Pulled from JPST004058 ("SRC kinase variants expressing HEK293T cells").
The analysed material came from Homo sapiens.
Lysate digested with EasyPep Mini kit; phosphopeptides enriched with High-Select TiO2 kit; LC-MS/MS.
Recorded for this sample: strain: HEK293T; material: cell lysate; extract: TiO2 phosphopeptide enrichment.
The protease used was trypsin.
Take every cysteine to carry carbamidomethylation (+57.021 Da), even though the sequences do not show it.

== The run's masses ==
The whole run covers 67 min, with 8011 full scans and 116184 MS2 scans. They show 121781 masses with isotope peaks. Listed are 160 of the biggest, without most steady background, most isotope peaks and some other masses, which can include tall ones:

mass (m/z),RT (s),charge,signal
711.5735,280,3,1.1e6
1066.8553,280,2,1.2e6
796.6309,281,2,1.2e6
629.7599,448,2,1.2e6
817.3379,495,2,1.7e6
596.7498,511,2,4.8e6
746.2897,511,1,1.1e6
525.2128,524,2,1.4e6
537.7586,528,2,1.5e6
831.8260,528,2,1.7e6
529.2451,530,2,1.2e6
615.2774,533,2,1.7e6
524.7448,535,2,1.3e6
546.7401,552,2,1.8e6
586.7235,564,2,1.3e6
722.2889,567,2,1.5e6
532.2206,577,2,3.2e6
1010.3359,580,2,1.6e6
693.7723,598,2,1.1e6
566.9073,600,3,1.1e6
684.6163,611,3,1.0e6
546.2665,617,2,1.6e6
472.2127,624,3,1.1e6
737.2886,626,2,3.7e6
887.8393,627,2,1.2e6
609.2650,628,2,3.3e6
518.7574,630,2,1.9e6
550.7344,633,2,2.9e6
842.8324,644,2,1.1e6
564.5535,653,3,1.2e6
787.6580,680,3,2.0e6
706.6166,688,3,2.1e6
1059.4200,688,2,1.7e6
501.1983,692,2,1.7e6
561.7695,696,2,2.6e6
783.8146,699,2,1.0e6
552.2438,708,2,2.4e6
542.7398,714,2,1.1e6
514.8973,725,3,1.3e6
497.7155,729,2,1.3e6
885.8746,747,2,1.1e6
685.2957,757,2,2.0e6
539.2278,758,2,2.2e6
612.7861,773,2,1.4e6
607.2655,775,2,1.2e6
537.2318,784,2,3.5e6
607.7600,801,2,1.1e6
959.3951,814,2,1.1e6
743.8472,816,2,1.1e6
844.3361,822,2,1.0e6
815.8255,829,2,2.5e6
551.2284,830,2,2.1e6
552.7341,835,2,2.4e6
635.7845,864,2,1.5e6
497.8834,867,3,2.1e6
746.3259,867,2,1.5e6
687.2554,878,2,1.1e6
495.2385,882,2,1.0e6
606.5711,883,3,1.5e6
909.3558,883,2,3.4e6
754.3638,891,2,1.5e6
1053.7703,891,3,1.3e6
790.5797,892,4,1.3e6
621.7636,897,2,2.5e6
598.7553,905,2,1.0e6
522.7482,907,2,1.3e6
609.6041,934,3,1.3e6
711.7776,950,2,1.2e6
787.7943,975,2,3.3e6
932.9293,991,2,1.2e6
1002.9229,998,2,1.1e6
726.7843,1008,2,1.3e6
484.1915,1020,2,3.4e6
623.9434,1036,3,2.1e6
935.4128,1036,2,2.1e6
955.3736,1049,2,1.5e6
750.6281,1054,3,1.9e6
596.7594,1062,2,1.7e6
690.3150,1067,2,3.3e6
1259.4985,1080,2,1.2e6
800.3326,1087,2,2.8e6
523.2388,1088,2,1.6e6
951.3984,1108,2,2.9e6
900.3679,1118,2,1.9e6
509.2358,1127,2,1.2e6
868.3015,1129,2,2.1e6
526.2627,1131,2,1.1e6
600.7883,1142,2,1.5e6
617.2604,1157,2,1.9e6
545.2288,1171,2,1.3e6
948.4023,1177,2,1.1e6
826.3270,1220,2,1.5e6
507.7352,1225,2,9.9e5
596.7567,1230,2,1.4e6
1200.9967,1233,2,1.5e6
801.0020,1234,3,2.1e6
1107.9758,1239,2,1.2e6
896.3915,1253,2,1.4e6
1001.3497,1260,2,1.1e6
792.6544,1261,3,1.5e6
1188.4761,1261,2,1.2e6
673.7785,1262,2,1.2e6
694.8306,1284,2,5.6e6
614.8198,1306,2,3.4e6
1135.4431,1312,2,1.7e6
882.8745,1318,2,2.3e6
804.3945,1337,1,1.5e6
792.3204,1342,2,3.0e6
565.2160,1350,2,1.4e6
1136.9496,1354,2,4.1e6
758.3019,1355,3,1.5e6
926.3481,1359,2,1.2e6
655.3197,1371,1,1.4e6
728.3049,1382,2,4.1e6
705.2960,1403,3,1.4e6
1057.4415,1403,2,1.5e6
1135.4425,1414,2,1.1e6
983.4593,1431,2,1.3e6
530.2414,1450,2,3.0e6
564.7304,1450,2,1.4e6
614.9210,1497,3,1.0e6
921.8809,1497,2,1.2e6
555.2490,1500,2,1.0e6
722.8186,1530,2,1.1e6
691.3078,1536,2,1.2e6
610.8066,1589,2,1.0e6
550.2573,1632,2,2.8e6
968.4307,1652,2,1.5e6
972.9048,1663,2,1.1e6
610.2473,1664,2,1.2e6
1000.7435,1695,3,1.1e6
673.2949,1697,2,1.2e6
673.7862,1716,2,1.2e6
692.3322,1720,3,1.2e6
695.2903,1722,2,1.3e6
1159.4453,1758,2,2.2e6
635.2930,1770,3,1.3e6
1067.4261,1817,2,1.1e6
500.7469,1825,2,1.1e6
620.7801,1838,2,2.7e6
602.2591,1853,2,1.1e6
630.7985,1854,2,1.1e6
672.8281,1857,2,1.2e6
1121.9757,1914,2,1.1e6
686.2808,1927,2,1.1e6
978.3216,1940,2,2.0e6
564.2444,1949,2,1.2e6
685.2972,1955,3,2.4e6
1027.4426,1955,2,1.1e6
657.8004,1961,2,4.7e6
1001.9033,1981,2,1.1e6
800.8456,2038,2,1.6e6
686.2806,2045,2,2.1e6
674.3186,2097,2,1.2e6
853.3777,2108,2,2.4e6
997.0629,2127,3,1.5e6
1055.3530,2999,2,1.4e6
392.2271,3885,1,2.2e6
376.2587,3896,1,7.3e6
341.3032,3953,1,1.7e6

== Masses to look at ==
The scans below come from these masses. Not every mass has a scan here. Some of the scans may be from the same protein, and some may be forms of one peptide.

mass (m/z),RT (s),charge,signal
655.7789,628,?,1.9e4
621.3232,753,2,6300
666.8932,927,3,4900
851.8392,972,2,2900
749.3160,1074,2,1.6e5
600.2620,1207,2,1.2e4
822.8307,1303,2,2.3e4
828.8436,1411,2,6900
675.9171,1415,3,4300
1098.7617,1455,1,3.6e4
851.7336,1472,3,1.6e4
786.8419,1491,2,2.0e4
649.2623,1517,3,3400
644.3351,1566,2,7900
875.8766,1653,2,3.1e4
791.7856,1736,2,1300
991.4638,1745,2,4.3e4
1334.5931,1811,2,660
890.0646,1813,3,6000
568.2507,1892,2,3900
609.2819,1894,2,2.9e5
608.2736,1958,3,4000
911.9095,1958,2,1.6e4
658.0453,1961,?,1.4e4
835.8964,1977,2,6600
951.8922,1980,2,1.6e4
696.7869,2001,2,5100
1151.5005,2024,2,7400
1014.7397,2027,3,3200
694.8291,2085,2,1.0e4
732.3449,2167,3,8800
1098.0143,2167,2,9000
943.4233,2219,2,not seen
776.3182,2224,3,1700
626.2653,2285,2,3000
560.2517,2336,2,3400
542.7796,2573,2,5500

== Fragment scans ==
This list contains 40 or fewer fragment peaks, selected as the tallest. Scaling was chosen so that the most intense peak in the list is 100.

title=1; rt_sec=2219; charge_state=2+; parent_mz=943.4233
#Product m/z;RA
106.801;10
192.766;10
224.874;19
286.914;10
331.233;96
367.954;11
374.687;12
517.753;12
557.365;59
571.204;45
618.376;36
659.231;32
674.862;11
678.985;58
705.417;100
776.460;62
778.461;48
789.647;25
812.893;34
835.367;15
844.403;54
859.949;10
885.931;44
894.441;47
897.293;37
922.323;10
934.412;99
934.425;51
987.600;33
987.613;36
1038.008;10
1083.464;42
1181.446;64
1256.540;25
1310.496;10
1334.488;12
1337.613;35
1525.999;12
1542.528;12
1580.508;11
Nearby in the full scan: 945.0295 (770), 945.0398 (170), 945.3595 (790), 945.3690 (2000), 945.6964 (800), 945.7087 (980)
Peak assignments:
- y7, 705.417
- y3, 331.233
- b12, 1181.446
- y8, 776.460
- precursor-H2O²⁺, 934.425
- precursor-H3PO4²⁺, 894.441
- b6-H2O, 571.204
- b12-H3PO4, 1083.464
- y6, 618.376
Interpretation: AEDADSSS(+79.97)GPLASSSLLAK [very low, 25%] or AEDADS(+79.97)SSGPLASSSLLAK [very low, 20%] or AEDADSS(+79.97)SGPLASSSLLAK [very low, 15%] or something else [low, 40%]
Protein: DNA excision repair protein ERCC-6 (ERCC6, Q03468), if the peptide is right

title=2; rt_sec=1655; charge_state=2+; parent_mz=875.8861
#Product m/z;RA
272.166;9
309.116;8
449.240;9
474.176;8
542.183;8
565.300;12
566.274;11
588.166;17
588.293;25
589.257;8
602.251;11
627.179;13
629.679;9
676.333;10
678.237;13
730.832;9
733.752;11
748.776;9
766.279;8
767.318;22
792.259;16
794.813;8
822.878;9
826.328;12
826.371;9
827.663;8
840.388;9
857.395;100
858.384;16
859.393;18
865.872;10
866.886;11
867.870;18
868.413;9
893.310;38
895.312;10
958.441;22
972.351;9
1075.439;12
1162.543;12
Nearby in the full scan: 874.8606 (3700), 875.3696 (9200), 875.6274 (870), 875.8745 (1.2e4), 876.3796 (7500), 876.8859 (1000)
Peak assignments:
- y8, 1075.439
- y9²⁺, 602.251
- precursor-H2O²⁺, 866.886
- b6, 676.333
Interpretation: YLAEAQGTY(+79.97)EELQR [low, 45%] or YLAEAQGT(+79.97)YEELQR [very low, 15%] or something else [low, 40%]
Protein: DNA polymerase subunit gamma-1 (POLG, P54098), if the peptide is right

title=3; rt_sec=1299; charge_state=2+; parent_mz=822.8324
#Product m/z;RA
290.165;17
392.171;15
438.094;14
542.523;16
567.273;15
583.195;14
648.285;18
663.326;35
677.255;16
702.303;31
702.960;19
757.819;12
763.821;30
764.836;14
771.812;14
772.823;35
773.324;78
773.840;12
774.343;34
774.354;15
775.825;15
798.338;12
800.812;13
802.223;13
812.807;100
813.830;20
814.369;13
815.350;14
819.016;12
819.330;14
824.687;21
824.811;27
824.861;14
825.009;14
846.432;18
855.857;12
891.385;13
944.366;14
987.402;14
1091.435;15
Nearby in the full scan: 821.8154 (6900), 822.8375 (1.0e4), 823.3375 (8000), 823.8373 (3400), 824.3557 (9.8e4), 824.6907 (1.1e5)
Peak assignments: no ion series assigned
Interpretation: not identified

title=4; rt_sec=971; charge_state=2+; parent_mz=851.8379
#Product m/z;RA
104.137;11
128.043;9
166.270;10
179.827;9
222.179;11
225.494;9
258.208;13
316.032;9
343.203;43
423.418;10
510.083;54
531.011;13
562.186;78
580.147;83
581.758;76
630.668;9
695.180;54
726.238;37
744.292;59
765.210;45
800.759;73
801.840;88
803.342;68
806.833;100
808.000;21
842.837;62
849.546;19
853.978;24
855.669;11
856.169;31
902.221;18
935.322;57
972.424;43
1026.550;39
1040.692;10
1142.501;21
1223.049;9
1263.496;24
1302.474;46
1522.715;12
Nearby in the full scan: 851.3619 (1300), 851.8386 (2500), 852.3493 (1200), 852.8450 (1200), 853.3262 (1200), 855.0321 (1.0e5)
Peak assignments:
- b5, 580.147
- precursor-H2O²⁺, 842.837
- b6, 695.180
- y3, 343.203
Interpretation: SGCCDDSALARS(+79.97)PAR [low, 55%] or SGCCDDS(+79.97)ALARSPAR [very low, 5%] or something else [low, 40%]
Protein: Calmodulin-regulated spectrin-associated protein 3 (CAMSAP3, Q9P1Y5), if the peptide is right

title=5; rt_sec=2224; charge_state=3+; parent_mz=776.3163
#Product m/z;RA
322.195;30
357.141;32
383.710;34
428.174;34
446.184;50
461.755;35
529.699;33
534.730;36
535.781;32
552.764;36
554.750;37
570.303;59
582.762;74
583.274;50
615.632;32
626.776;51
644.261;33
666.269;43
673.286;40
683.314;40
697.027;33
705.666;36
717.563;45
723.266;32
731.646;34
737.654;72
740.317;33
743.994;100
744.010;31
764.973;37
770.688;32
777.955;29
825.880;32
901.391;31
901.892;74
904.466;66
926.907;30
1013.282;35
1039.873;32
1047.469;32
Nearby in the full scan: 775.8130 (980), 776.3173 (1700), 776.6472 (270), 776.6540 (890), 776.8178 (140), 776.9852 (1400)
Peak assignments:
- y10²⁺, 582.762
- y4, 570.303
- y6²⁺, 383.710
- b5-H3PO4, 428.174
- y13²⁺, 740.317
- y16²⁺, 901.391
Interpretation: GTEAS(+79.97)PPQNNSGSSS(+79.97)PVFTFR [very low, 35%] or GTEASPPQNNSGSS(+79.97)S(+79.97)PVFTFR [very low, 10%] or GTEAS(+79.97)PPQNNSGSS(+79.97)SPVFTFR [very low, 10%] or GTEASPPQNNSGS(+79.97)SS(+79.97)PVFTFR [very low, 10%] or something else [very low, 35%]
Protein: Calmodulin-regulated spectrin-associated protein 3 (CAMSAP3, Q9P1Y5), if the peptide is right

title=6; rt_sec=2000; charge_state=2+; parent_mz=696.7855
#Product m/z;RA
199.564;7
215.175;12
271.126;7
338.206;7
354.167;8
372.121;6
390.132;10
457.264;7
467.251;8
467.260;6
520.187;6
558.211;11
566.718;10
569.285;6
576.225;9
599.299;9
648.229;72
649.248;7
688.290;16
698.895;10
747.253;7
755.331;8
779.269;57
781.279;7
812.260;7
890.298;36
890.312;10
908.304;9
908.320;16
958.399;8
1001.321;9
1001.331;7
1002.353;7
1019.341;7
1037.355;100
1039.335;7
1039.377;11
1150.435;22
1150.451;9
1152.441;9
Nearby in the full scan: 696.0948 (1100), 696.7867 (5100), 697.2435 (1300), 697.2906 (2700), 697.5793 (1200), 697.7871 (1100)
Peak assignments:
- y7, 1037.355
- y4, 648.229
- y5, 779.269
- y6-H2O, 890.298
- y8, 1150.435
- y8-H2O²⁺, 566.718
- y5²⁺, 390.132
- y6, 908.304
- b4-H2O, 467.251
- b3-H2O, 338.206
- y7-H2O, 1019.341
Interpretation: ELLEEMY(+79.97)EEK [high, 99%]
Protein: Kinesin-like protein KIF20A (KIF20A, O95235)

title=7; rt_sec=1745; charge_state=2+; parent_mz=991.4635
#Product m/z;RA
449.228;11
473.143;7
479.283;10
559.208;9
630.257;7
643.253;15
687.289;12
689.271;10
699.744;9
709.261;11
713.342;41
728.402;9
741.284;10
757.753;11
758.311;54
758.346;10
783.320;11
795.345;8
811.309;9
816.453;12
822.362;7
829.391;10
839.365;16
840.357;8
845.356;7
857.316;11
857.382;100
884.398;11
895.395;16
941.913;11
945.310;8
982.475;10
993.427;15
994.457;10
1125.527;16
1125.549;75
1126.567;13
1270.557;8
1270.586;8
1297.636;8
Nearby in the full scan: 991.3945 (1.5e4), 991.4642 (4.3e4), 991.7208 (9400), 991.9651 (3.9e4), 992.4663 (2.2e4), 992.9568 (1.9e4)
Peak assignments:
- b7, 857.382
- y10, 1125.549
- b6, 758.311
- y6, 713.342
- b7-H2O, 839.365
- y15²⁺, 884.398
- precursor-H2O²⁺, 982.475
- b6-NH3, 741.284
- a7, 829.391
- b4, 559.208
- b7-NH3, 840.357
- internal-TY(+79.97)Q, 473.143
Interpretation: TITY(+79.97)QAVPSEVPNEEPK [fairly high, 90%]
Protein: Eukaryotic translation initiation factor 2A (EIF2A, Q9BY44)

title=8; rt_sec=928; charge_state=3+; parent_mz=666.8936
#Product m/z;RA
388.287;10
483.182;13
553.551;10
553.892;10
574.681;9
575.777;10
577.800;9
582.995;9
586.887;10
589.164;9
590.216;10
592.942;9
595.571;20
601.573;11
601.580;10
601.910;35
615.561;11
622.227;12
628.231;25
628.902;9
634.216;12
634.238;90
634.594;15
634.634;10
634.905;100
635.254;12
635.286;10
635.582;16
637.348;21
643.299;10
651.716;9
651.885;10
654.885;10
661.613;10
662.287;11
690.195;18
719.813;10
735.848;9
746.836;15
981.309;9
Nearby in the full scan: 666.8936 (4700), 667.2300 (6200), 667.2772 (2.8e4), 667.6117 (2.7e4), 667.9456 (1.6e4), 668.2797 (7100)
Peak assignments:
- precursor-H3PO4³⁺, 634.238
- y5, 637.348
- b13-H3PO4²⁺, 690.195
- b11-H3PO4²⁺, 589.164
- y10²⁺, 651.716
Interpretation: GSS(+79.97)DGRGS(+79.97)DS(+79.97)ESDLPHR [very low, 10%] or VENMS(+79.97)SNQDGNDSDEFM [very low, 10%] or GSS(+79.97)DGRGSDS(+79.97)ES(+79.97)DLPHR [very low, 10%] or GSS(+79.97)DGRGS(+79.97)DSES(+79.97)DLPHR [very low, 5%] or something else [medium, 65%]
Protein: LIM and calponin homology domains-containing protein 1 (LIMCH1, Q9UPQ0), if the peptide is right

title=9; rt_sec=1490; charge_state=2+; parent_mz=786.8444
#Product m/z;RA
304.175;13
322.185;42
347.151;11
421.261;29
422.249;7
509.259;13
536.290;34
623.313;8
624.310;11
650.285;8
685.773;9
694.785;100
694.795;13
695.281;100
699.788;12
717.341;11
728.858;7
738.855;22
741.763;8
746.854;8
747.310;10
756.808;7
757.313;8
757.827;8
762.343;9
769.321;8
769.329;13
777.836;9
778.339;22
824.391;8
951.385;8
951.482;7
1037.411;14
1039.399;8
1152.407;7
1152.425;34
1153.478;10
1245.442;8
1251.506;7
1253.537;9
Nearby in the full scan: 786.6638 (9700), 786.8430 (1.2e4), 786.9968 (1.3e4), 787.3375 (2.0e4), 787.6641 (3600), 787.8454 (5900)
Peak assignments:
- y11²⁺ iso1, 695.281
- y11²⁺, 694.785
- b3, 322.185
- y9, 1152.425
- b5, 536.290
- b4, 421.261
- precursor-NH3²⁺, 778.339
- y8, 1037.411
- b3-H2O, 304.175
- b10, 1153.478
- y11-H2O²⁺, 685.773
- precursor-H2O²⁺, 777.836
- b6, 623.313
- y10, 1251.506
Interpretation: ALHVDSAEY(+79.97)SCLK [high, 98%]
Protein: COUP transcription factor 2 (NR2F2, P24468) (or a close relative)

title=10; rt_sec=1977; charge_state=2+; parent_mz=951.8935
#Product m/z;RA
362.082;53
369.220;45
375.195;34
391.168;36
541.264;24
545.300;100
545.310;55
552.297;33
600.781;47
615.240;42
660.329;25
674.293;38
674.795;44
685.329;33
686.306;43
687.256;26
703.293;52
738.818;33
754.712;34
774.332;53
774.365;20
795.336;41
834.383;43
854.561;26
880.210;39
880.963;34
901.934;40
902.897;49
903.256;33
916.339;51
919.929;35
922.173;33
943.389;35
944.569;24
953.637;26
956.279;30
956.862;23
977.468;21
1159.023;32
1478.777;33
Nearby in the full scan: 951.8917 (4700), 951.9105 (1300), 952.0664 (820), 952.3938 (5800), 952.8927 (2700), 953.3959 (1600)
Peak assignments:
- y5, 545.300
- precursor-H3PO4²⁺, 902.897
- precursor-NH3²⁺, 943.389
- y3, 375.195
- y6, 660.329
Interpretation: Y(+79.97)LAEKY(+79.97)EWDVAEAR [low, 60%] or something else [low, 40%]
Protein: Elongation factor 2 (EEF2, P13639), if the peptide is right

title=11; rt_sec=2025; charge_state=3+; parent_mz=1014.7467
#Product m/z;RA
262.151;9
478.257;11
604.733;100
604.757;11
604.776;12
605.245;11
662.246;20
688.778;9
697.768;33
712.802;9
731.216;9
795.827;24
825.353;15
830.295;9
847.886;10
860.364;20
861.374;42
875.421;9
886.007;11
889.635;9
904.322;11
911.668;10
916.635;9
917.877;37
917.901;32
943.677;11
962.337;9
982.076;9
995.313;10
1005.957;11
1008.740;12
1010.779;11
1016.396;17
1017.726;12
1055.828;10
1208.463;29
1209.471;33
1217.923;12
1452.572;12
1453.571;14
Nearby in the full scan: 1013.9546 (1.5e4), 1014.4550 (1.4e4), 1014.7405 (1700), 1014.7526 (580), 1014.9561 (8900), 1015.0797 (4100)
Peak assignments:
- y9²⁺, 604.733
- b16²⁺, 917.877
- b20²⁺, 1209.471
- y11²⁺, 697.768
- y9, 1208.463
- y13²⁺, 795.827
- b15²⁺, 860.364
- y10²⁺, 662.246
- b12 iso1, 1453.571
- b12, 1452.572
- precursor-H2O³⁺, 1008.740
- b10²⁺, 604.757
- y2, 262.151
- precursor-H3PO4³⁺, 982.076
Interpretation: AYFAQYHDPDDEPVADPY(+79.97)DQSFESR [fairly high, 85%] or something else [very low, 15%]
Protein: Mitogen-activated protein kinase 14 (MAPK14, Q16539)

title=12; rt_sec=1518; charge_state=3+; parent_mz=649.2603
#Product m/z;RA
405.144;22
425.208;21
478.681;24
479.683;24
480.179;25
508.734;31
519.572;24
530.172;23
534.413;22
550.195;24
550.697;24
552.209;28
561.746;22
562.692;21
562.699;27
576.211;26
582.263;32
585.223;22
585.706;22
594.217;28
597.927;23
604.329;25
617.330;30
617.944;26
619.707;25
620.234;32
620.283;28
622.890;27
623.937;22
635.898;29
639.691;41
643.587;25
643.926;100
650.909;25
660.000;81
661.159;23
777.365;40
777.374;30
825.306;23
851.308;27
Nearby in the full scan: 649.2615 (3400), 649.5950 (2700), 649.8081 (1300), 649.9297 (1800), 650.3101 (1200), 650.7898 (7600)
Peak assignments:
- y5, 617.330
- y6, 777.374
- b10-H2O²⁺, 576.211
- precursor-NH3³⁺, 643.587
- y9²⁺, 561.746
Interpretation: DGTGHY(+79.97)LCNACGLYHK [low, 55%] or something else [low, 45%]
Protein: Transcription factor GATA-4 (GATA4, P43694) (or a close relative), if the peptide is right

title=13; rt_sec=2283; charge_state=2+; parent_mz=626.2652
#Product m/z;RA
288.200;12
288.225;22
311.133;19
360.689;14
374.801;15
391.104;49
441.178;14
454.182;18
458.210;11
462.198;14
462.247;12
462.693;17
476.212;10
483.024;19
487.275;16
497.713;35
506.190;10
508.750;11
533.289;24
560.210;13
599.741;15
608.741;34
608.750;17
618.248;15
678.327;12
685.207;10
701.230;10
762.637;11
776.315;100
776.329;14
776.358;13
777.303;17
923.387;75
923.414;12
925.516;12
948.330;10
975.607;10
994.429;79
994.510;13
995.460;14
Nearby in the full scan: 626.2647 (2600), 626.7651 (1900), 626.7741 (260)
Peak assignments:
- y5, 776.315
- y7, 994.429
- y6, 923.387
- internal-FY(+79.97), 391.104
- y7²⁺, 497.713
- y4, 533.289
- b3-H2O, 311.133
- y6²⁺, 462.198
- y2, 288.200
- b4-H2O, 458.210
- b5-H2O, 701.230
- b4, 476.212
Interpretation: EQAFY(+79.97)NMLR [high, 99%]
Protein: Rho family-interacting cell polarization regulator 1 (RIPOR1, Q6ZS17)

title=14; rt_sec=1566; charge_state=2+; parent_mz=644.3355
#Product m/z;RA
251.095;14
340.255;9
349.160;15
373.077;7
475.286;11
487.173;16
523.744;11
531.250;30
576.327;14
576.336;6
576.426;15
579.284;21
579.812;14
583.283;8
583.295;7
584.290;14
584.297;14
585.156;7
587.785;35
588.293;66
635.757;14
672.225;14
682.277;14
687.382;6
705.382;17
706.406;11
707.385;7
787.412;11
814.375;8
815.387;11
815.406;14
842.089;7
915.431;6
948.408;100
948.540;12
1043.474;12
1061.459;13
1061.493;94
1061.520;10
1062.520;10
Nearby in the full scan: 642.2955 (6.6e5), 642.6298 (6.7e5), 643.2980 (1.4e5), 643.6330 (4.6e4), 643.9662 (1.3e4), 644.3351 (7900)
Peak assignments:
- y7, 948.408
- y8, 1061.493
- y9²⁺, 587.785
- y8²⁺, 531.250
- y9-NH3²⁺, 579.284
- y6, 705.382
- y8-H2O, 1043.474
- y4, 475.286
- b3, 340.255
- internal-Y(+79.97)E, 373.077
- b4, 583.295
- y5, 576.336
Interpretation: LLIY(+79.97)ETEAKK [high, 99%]
Protein: RNA-binding protein 25 (RBM25, P49756)

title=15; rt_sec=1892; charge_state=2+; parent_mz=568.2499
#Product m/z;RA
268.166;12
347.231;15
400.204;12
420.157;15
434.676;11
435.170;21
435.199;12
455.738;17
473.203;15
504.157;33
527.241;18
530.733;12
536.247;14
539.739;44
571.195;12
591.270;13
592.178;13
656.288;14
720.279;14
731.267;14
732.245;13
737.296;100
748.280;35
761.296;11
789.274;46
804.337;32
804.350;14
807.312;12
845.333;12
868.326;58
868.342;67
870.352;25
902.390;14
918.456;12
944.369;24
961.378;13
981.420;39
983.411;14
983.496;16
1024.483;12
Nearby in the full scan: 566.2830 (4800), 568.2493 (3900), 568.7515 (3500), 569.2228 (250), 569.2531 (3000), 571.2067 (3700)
Peak assignments:
- y5, 737.296
- y6, 868.342
- b6, 789.274
- y8²⁺, 539.739
- y7, 981.420
- internal-M(+15.99)Y(+79.97)I, 504.157
- y6-CH4SO, 804.337
- y3, 347.231
- y5-NH3, 720.279
- b3, 268.166
- internal-PLMM(+15.99)Y(+79.97)I, 845.333
- y8-H2O²⁺, 530.733
- y6²⁺, 434.676
Interpretation: GPLMM(+15.99)Y(+79.97)ISK [high, 98%]
Protein: Elongation factor 2 (EEF2, P13639)

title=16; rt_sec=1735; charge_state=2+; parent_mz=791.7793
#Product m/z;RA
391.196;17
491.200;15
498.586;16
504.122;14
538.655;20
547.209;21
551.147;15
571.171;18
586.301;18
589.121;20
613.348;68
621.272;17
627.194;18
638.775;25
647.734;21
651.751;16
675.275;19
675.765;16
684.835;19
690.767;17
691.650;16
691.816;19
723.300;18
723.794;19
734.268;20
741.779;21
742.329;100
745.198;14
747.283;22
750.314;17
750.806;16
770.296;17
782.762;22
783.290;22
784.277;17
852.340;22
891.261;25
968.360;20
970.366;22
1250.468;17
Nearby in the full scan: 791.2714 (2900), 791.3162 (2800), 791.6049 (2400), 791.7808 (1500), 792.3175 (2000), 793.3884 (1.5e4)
Peak assignments:
- b7, 891.261
- y6, 852.340
- precursor-H2O²⁺, 782.762
- y11²⁺, 734.268
- y5-NH3, 675.275
- y3, 391.196
Interpretation: DSGY(+79.97)IDCWDSER [low, 45%] or DS(+79.97)GYIDCWDSER [very low, 10%] or something else [low, 45%]
Protein: LIM and calponin homology domains-containing protein 1 (LIMCH1, Q9UPQ0), if the peptide is right

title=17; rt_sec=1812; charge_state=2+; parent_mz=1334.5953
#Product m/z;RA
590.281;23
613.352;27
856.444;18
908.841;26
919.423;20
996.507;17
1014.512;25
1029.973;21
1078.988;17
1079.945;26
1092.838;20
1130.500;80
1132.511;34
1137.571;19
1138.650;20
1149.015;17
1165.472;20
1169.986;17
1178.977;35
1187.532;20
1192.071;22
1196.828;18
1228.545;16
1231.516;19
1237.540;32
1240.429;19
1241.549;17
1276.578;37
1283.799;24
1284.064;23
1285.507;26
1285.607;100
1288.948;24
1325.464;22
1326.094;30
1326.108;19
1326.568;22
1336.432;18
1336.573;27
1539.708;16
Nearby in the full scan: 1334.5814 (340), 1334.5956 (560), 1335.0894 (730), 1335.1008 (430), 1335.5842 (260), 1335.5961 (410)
Peak assignments:
- precursor-H3PO4²⁺, 1285.607
- y10, 1130.500
- precursor-NH3²⁺, 1326.094
- b6, 613.352
- b13-NH3, 1336.573
- b10, 1014.512
- y5, 590.281
- b8, 856.444
- b10-H2O, 996.507
- y23²⁺, 1241.549
Interpretation: EGVILTNESAAS(+79.97)TGQPDNDVTEGQR [low, 60%] or EGVILTNESAAST(+79.97)GQPDNDVTEGQR [very low, 25%] or something else [very low, 15%]
Protein: RNA cytosine C(5)-methyltransferase NSUN2 (NSUN2, Q08J23)

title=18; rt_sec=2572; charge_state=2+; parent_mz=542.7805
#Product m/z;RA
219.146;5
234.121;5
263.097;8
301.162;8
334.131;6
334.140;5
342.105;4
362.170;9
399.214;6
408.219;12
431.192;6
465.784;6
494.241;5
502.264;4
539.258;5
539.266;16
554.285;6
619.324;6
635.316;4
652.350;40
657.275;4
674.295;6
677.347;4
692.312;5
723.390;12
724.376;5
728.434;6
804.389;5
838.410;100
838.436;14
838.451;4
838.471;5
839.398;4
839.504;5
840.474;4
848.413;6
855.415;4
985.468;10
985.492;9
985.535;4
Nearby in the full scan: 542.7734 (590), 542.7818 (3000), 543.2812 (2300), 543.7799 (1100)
Peak assignments:
- y7, 838.410
- y5, 652.350
- y4, 539.266
- y6, 723.390
- y3, 408.219
- y8, 985.492
- b3, 362.170
- internal-FDA, 334.140
- a2, 219.146
- y5-NH3, 635.316
Interpretation: VFDAIMNFK [high, 99%]
Protein: Elongation factor 2 (EEF2, P13639)

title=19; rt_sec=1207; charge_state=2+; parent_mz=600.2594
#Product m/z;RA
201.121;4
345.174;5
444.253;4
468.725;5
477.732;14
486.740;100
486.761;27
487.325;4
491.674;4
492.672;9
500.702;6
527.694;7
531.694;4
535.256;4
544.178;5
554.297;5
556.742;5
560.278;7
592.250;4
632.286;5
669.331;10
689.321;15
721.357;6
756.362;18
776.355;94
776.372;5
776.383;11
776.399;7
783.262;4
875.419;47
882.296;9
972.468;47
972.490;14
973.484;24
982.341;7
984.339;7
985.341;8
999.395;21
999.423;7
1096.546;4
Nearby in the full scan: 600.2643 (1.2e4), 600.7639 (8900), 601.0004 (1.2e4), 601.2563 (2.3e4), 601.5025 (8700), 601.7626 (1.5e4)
Peak assignments:
- y7, 999.395
- y6, 756.362
- y5, 669.331
- y8²⁺, 556.742
- y4, 554.297
- b6, 783.262
- b2, 201.121
Interpretation: SLY(+79.97)SDHELR [fairly high, 90%]
Protein: Large ribosomal subunit protein mL46 (MRPL46, Q9H2W6)
Apparently also in the isolation window: DLPVSEQQER, charge 2, m/z 600.80; its peaks: y4 560.278, y5 689.321, y6 776.355, y7 875.419, y8 972.468

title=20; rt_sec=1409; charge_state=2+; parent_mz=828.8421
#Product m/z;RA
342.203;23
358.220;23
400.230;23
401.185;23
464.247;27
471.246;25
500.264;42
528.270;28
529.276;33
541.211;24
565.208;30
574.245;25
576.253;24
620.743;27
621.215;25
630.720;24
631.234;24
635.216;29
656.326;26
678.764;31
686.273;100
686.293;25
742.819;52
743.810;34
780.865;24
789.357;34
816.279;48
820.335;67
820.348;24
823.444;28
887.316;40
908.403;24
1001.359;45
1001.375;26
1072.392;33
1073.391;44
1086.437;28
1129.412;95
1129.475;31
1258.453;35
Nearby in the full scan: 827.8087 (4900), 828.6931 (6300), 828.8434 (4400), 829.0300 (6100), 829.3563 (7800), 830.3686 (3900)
Peak assignments:
- y11²⁺, 686.273
- y9, 1129.412
- precursor-NH3²⁺, 820.335
- y12²⁺, 742.819
- y5, 816.279
- y7, 1001.359
- y6, 887.316
- y10, 1258.453
- y8, 1072.392
- y9²⁺, 565.208
- b5, 528.270
- b7, 656.326
- internal-DLLE, 471.246
- y10-NH3²⁺, 621.215
- internal-DLL, 342.203
Interpretation: GDLLEGANAY(+79.97)HCEK [high, 99%]
Protein: Ubiquitin carboxyl-terminal hydrolase 9X (USP9X, Q93008) (or a close relative)

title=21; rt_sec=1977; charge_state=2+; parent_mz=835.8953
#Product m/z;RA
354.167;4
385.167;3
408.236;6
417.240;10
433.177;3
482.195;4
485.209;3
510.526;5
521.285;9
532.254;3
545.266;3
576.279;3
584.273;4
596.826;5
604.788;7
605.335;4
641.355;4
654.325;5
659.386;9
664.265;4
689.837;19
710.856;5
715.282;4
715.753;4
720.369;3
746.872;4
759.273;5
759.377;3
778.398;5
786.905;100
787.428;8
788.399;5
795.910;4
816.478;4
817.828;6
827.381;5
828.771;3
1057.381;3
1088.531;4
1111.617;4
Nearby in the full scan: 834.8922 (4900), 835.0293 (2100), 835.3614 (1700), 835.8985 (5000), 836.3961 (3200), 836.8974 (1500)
Peak assignments:
- precursor-H3PO4²⁺, 786.905
- y11²⁺, 689.837
- y3, 417.240
- y8²⁺, 521.285
- y9²⁺, 604.788
- y6²⁺, 408.236
- y10²⁺, 654.325
- precursor-NH3²⁺, 827.381
- y5-H2O, 641.355
- y10-H3PO4²⁺, 605.335
Interpretation: YEAVS(+79.97)PERLELER [fairly high, 95%]
Protein: Mastermind-like protein 1 (MAML1, Q92585)

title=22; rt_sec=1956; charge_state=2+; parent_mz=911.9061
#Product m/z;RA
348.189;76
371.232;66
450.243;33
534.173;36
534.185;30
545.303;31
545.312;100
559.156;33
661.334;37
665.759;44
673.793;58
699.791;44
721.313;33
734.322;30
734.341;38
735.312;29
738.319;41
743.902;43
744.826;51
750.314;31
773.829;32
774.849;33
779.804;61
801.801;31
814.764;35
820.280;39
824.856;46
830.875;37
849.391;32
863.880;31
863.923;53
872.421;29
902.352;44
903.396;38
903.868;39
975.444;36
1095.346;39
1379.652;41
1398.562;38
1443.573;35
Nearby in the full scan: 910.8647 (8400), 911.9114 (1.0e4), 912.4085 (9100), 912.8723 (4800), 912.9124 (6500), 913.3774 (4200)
Peak assignments:
- b3, 348.189
- y10²⁺, 673.793
- b13²⁺, 824.856
- y11²⁺, 738.319
- precursor-NH3²⁺, 903.396
- y8, 975.444
- internal-Y(+79.97)EW, 559.156
- y12²⁺, 773.829
- y5, 545.303
Interpretation: YLAEKY(+79.97)EWDVAEAR [fairly high, 90%]
Protein: Elongation factor 2 (EEF2, P13639)

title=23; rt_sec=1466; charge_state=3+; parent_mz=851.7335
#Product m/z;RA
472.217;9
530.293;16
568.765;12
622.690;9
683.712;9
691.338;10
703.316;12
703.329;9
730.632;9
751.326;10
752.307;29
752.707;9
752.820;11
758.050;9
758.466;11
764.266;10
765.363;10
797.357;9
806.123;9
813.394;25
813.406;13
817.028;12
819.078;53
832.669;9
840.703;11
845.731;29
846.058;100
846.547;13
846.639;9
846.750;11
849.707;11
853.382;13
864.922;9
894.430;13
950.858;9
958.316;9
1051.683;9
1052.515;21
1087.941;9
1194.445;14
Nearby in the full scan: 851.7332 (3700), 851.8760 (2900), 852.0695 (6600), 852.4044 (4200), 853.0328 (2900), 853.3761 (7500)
Peak assignments:
- precursor-NH3³⁺, 846.058
- precursor-H3PO4³⁺, 819.078
- precursor-H2O³⁺, 845.731
- y5, 530.293
- y10²⁺, 568.765
- b4, 472.217
Interpretation: QSQQPM(+15.99)KPIS(+79.97)PVKDPVS(+79.97)PASQK [low, 55%] or something else [low, 45%]
Protein: TP53-binding protein 1 (TP53BP1, Q12888), if the peptide is right

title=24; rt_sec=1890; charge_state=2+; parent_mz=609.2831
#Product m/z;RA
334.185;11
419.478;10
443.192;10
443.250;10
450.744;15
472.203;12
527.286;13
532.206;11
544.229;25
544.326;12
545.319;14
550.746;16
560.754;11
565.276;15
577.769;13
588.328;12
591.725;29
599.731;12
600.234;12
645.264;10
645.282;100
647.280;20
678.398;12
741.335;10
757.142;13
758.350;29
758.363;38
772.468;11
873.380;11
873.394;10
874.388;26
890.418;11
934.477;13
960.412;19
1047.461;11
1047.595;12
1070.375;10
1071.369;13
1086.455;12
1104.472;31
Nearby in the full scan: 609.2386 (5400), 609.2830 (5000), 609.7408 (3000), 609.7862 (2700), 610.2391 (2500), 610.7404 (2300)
Peak assignments:
- y4, 645.282
- y5, 758.363
- y9, 1104.472
- y9-NH3²⁺, 544.229
- y7, 960.412
- y9-H2O, 1086.455
- y7-NH3²⁺, 472.203
- y6, 873.380
- y8, 1047.461
- y5-NH3, 741.335
Interpretation: LGSSDILNY(+79.97)R [high, 99%]
Protein: Isoform 2 of Thioredoxin domain-containing protein 9 (TXNDC9, O14530-2)

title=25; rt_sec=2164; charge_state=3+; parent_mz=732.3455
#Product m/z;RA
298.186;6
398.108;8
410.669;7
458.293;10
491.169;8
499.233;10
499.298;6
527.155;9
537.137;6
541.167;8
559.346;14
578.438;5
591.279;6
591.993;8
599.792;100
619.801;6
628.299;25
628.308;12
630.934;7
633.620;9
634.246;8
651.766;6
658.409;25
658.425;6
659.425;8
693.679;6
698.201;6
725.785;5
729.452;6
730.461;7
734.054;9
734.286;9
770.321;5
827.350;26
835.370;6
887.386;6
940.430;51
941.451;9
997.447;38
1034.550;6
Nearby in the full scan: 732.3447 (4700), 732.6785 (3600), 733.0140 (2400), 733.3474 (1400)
Peak assignments:
- y10²⁺, 599.792
- b7, 940.430
- b8, 997.447
- b6, 827.350
- y11²⁺, 628.299
- y6, 658.409
- y5, 559.346
- b8²⁺, 499.233
- y4, 458.293
- internal-GPY(+79.97)E, 527.155
- internal-PY(+79.97)EA, 541.167
- y10-NH3²⁺, 591.279
- y7, 729.452
- y11-NH3²⁺, 619.801
- b5, 770.321
Interpretation: LREQY(+79.97)GLGPY(+79.97)EAVTPLTK [fairly high, 90%]
Protein: TP53-binding protein 1 (TP53BP1, Q12888)

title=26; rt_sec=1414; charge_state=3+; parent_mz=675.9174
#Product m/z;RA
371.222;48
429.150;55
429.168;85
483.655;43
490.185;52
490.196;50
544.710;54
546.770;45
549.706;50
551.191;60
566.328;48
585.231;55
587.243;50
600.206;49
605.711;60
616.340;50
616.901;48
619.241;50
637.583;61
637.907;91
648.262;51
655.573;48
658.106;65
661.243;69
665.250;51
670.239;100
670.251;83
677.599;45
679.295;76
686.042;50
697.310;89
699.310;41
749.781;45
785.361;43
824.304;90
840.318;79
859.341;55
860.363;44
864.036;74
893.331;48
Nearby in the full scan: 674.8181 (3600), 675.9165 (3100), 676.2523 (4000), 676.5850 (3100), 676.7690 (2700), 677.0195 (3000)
Peak assignments:
- precursor-NH3³⁺, 670.239
- b7, 824.304
- y5, 697.310
- y6²⁺, 429.168
- y6-NH3, 840.318
- b8-H2O²⁺, 483.655
Interpretation: DGTGHY(+79.97)LCNACGLY(+79.97)HK [low, 60%] or something else [low, 40%]
Protein: Transcription factor GATA-4 (GATA4, P43694) (or a close relative), if the peptide is right

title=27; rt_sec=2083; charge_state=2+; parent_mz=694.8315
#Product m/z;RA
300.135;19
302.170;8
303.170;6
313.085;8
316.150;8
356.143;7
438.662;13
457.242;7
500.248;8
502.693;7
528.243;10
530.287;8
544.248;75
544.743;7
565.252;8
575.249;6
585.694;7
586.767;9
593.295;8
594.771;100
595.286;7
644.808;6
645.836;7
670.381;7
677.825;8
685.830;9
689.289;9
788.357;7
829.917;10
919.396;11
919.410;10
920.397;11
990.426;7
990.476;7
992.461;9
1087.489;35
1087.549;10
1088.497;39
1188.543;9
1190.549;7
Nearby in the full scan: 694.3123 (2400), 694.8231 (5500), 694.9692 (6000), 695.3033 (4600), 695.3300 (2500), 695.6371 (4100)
Peak assignments:
- y10²⁺, 594.771
- y9²⁺, 544.248
- y9 iso1, 1088.497
- y9, 1087.489
- internal-PAM, 300.135
- y7 iso1, 920.397
- y7, 919.396
- precursor-H2O²⁺, 685.830
- y5, 689.289
- y10, 1188.543
- b3, 302.170
- precursor-H3PO4²⁺, 645.836
- y8, 990.426
- y6, 788.357
Interpretation: TVTPAMVEGIY(+79.97)K [high, 99%]
Protein: Calmodulin-regulated spectrin-associated protein 3 (CAMSAP3, Q9P1Y5)

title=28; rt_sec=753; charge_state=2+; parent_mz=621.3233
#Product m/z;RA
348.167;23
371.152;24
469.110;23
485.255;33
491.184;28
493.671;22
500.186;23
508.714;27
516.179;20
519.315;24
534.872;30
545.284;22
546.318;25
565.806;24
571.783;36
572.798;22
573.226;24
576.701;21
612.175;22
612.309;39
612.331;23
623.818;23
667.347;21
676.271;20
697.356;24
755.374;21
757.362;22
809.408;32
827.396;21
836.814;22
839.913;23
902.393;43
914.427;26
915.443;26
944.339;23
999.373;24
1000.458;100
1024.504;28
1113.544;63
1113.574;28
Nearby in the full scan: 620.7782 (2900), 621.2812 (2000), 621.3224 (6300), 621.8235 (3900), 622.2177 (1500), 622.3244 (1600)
Peak assignments:
- y9, 1000.458
- y10, 1113.544
- precursor-H2O²⁺, 612.309
- b7, 809.408
- b9, 1024.504
- y6, 697.356
- b5, 545.284
Interpretation: KLSSETYSQAK [high, 99%]
Protein: RNA cytosine C(5)-methyltransferase NSUN2 (NSUN2, Q08J23)

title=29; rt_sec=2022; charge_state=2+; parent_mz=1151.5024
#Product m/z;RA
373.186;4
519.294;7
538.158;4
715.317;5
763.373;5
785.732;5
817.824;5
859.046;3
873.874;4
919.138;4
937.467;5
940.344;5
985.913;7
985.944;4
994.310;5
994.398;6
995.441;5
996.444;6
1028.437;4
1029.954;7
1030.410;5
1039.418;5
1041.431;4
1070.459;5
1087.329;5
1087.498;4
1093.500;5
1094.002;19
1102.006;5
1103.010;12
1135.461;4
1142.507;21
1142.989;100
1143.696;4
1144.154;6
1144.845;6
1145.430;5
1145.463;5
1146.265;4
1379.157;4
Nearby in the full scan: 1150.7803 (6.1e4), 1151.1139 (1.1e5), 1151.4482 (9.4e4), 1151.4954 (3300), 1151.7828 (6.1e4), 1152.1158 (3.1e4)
Peak assignments:
- precursor-NH3²⁺, 1142.989
- precursor-H2O²⁺, 1142.507
- y18²⁺, 1029.954
- y4, 519.294
- b6, 715.317
- internal-PFQ, 373.186
Interpretation: QDKPMDTSVLS(+79.97)EEGGEPFQK [very low, 30%] or QDKPMDTS(+79.97)VLSEEGGEPFQK [very low, 25%] or QDKPMDT(+79.97)SVLSEEGGEPFQK [very low, 5%] or something else [low, 40%]
Protein: TP53-binding protein 1 (TP53BP1, Q12888), if the peptide is right

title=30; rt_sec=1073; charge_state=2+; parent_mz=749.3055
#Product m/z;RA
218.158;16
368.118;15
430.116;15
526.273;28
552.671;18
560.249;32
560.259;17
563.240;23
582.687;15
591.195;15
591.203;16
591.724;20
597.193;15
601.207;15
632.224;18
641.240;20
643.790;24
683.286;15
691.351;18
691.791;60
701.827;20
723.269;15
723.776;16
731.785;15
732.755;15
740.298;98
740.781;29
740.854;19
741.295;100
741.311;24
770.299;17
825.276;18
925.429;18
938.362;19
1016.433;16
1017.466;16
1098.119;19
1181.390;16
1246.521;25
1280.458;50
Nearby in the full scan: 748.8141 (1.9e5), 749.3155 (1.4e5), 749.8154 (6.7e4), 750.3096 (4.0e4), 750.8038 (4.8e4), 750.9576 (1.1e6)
Peak assignments:
- precursor-H2O²⁺, 740.298
- y11²⁺, 691.791
- b10, 1280.458
- y4, 560.249
- precursor-NH3²⁺, 740.781
- b8, 938.362
- b7, 825.276
- b10-NH3²⁺, 632.224
- y8, 1016.433
- b9, 1181.390
- b3, 368.118
- b9-NH3²⁺, 582.687
- b9²⁺, 591.195
- b5, 597.193
- y11-NH3²⁺, 683.286
Interpretation: DHDNDNNLY(+79.97)VAK [high, 99%]
Protein: Histone-lysine N-methyltransferase KMT5B (KMT5B, Q4FZB7)

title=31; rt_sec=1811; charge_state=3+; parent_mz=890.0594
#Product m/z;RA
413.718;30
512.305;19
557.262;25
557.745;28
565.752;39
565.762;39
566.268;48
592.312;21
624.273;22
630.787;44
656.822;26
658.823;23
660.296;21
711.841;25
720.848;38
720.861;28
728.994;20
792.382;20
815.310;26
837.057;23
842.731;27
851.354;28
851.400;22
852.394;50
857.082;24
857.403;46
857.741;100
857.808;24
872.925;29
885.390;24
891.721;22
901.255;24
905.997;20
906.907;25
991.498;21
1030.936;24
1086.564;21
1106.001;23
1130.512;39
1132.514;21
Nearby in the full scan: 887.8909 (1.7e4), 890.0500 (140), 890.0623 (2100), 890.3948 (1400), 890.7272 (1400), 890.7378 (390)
Peak assignments:
- precursor-H3PO4³⁺ iso1, 857.741
- y10²⁺ iso1, 566.268
- precursor-H3PO4³⁺, 857.403
- y10²⁺, 565.762
- y10, 1130.512
- b5, 512.305
Interpretation: EGVILTNESAAS(+79.97)TGQPDNDVTEGQR [very low, 25%] or EGVILTNES(+79.97)AASTGQPDNDVTEGQR [very low, 15%] or EGVILT(+79.97)NESAASTGQPDNDVTEGQR [very low, 10%] or EGVILTNESAAST(+79.97)GQPDNDVTEGQR [very low, 5%] or something else [low, 45%]
Protein: RNA cytosine C(5)-methyltransferase NSUN2 (NSUN2, Q08J23), if the peptide is right

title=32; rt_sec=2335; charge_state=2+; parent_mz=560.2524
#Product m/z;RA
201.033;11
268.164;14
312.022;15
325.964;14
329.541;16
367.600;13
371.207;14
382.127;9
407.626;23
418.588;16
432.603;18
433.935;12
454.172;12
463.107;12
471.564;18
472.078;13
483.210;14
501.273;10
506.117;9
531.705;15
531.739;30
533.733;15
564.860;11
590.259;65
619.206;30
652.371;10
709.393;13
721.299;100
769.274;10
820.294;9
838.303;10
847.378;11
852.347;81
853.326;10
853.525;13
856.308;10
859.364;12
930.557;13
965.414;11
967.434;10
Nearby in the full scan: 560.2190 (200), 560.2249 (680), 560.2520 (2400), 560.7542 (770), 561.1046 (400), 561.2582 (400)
Against scan 15, the neutral mass is about 16.00 Da lighter. Shared peaks include that scan's b3. Shifted by that mass, divided by the ion's charge: that scan's y5 to 721.299, y6 to 852.347, y7 to 965.414, y8²⁺ to 531.739.
Peak assignments:
- y5, 721.299
- y6, 852.347
- y4, 590.259
- y8²⁺, 531.739
- b3, 268.164
- y7²⁺, 483.210
- y7, 965.414
- internal-MMY(+79.97), 506.117
Interpretation: GPLMMY(+79.97)ISK [high, 99%]
Protein: Elongation factor 2 (EEF2, P13639)

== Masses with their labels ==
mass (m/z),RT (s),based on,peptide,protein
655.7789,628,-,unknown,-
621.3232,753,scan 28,KLSSETYSQAK,NSUN2
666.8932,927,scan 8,GSS(+79.97)DGRGS(+79.97)DS(+79.97)ESDLPHR (only a guess),"LIMCH1, if the peptide is right"
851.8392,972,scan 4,SGCCDDSALARS(+79.97)PAR (uncertain),"CAMSAP3, if the peptide is right"
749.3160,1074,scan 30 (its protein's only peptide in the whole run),DHDNDNNLY(+79.97)VAK,KMT5B (rests on one peptide)
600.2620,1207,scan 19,SLY(+79.97)SDHELR,MRPL46
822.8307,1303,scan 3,unknown,-
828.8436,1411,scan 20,GDLLEGANAY(+79.97)HCEK,USP9X (or a close relative)
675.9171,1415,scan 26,DGTGHY(+79.97)LCNACGLY(+79.97)HK (uncertain),"GATA4 (or a close relative), if the peptide is right"
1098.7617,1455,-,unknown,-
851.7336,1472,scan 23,QSQQPM(+15.99)KPIS(+79.97)PVKDPVS(+79.97)PASQK (uncertain),"TP53BP1, if the peptide is right"
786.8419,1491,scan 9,ALHVDSAEY(+79.97)SCLK,NR2F2 (or a close relative)
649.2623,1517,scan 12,DGTGHY(+79.97)LCNACGLYHK (uncertain),"GATA4 (or a close relative), if the peptide is right"
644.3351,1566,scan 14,LLIY(+79.97)ETEAKK,RBM25
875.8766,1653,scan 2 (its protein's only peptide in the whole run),YLAEAQGTY(+79.97)EELQR (only a guess),"POLG, if the peptide is right (rests on one peptide)"
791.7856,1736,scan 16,DSGY(+79.97)IDCWDSER (only a guess),"LIMCH1, if the peptide is right"
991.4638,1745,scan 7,TITY(+79.97)QAVPSEVPNEEPK,EIF2A
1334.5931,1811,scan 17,EGVILTNESAAS(+79.97)TGQPDNDVTEGQR (site uncertain),NSUN2
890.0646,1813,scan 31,EGVILTNESAAS(+79.97)TGQPDNDVTEGQR (only a guess),"NSUN2, if the peptide is right"
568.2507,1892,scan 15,GPLMM(+15.99)Y(+79.97)ISK,EEF2
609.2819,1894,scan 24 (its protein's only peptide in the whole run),LGSSDILNY(+79.97)R,TXNDC9 (rests on one peptide)
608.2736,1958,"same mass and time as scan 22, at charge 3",YLAEKY(+79.97)EWDVAEAR,EEF2
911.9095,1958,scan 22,YLAEKY(+79.97)EWDVAEAR,EEF2
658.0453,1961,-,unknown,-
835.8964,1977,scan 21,YEAVS(+79.97)PERLELER,MAML1
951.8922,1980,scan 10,Y(+79.97)LAEKY(+79.97)EWDVAEAR (uncertain),"EEF2, if the peptide is right"
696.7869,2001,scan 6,ELLEEMY(+79.97)EEK,KIF20A
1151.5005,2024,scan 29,QDKPMDTSVLS(+79.97)EEGGEPFQK (only a guess),"TP53BP1, if the peptide is right"
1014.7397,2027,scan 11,AYFAQYHDPDDEPVADPY(+79.97)DQSFESR,MAPK14
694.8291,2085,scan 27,TVTPAMVEGIY(+79.97)K,CAMSAP3
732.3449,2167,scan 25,LREQY(+79.97)GLGPY(+79.97)EAVTPLTK,TP53BP1
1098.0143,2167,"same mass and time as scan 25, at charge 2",LREQY(+79.97)GLGPY(+79.97)EAVTPLTK,TP53BP1
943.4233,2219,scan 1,AEDADSSS(+79.97)GPLASSSLLAK (only a guess),"ERCC6, if the peptide is right"
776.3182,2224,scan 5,GTEAS(+79.97)PPQNNSGSSS(+79.97)PVFTFR (only a guess),"CAMSAP3, if the peptide is right"
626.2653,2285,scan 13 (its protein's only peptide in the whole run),EQAFY(+79.97)NMLR,RIPOR1 (rests on one peptide)
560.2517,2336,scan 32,GPLMMY(+79.97)ISK,EEF2
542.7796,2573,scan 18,VFDAIMNFK,EEF2

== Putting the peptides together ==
- Scans 15, 18, 22 and 32: 3 peptides of Elongation factor 2 (EEF2, P13639). These scans cover residues 300-308, 392-400 and 634-647 of its 858 residues. Scan 10 may belong here too.
- Scans 17 and 28: 2 peptides of RNA cytosine C(5)-methyltransferase NSUN2 (NSUN2, Q08J23). These scans cover residues 640-650 and 713-737 of its 767 residues. Scan 31 may belong here too.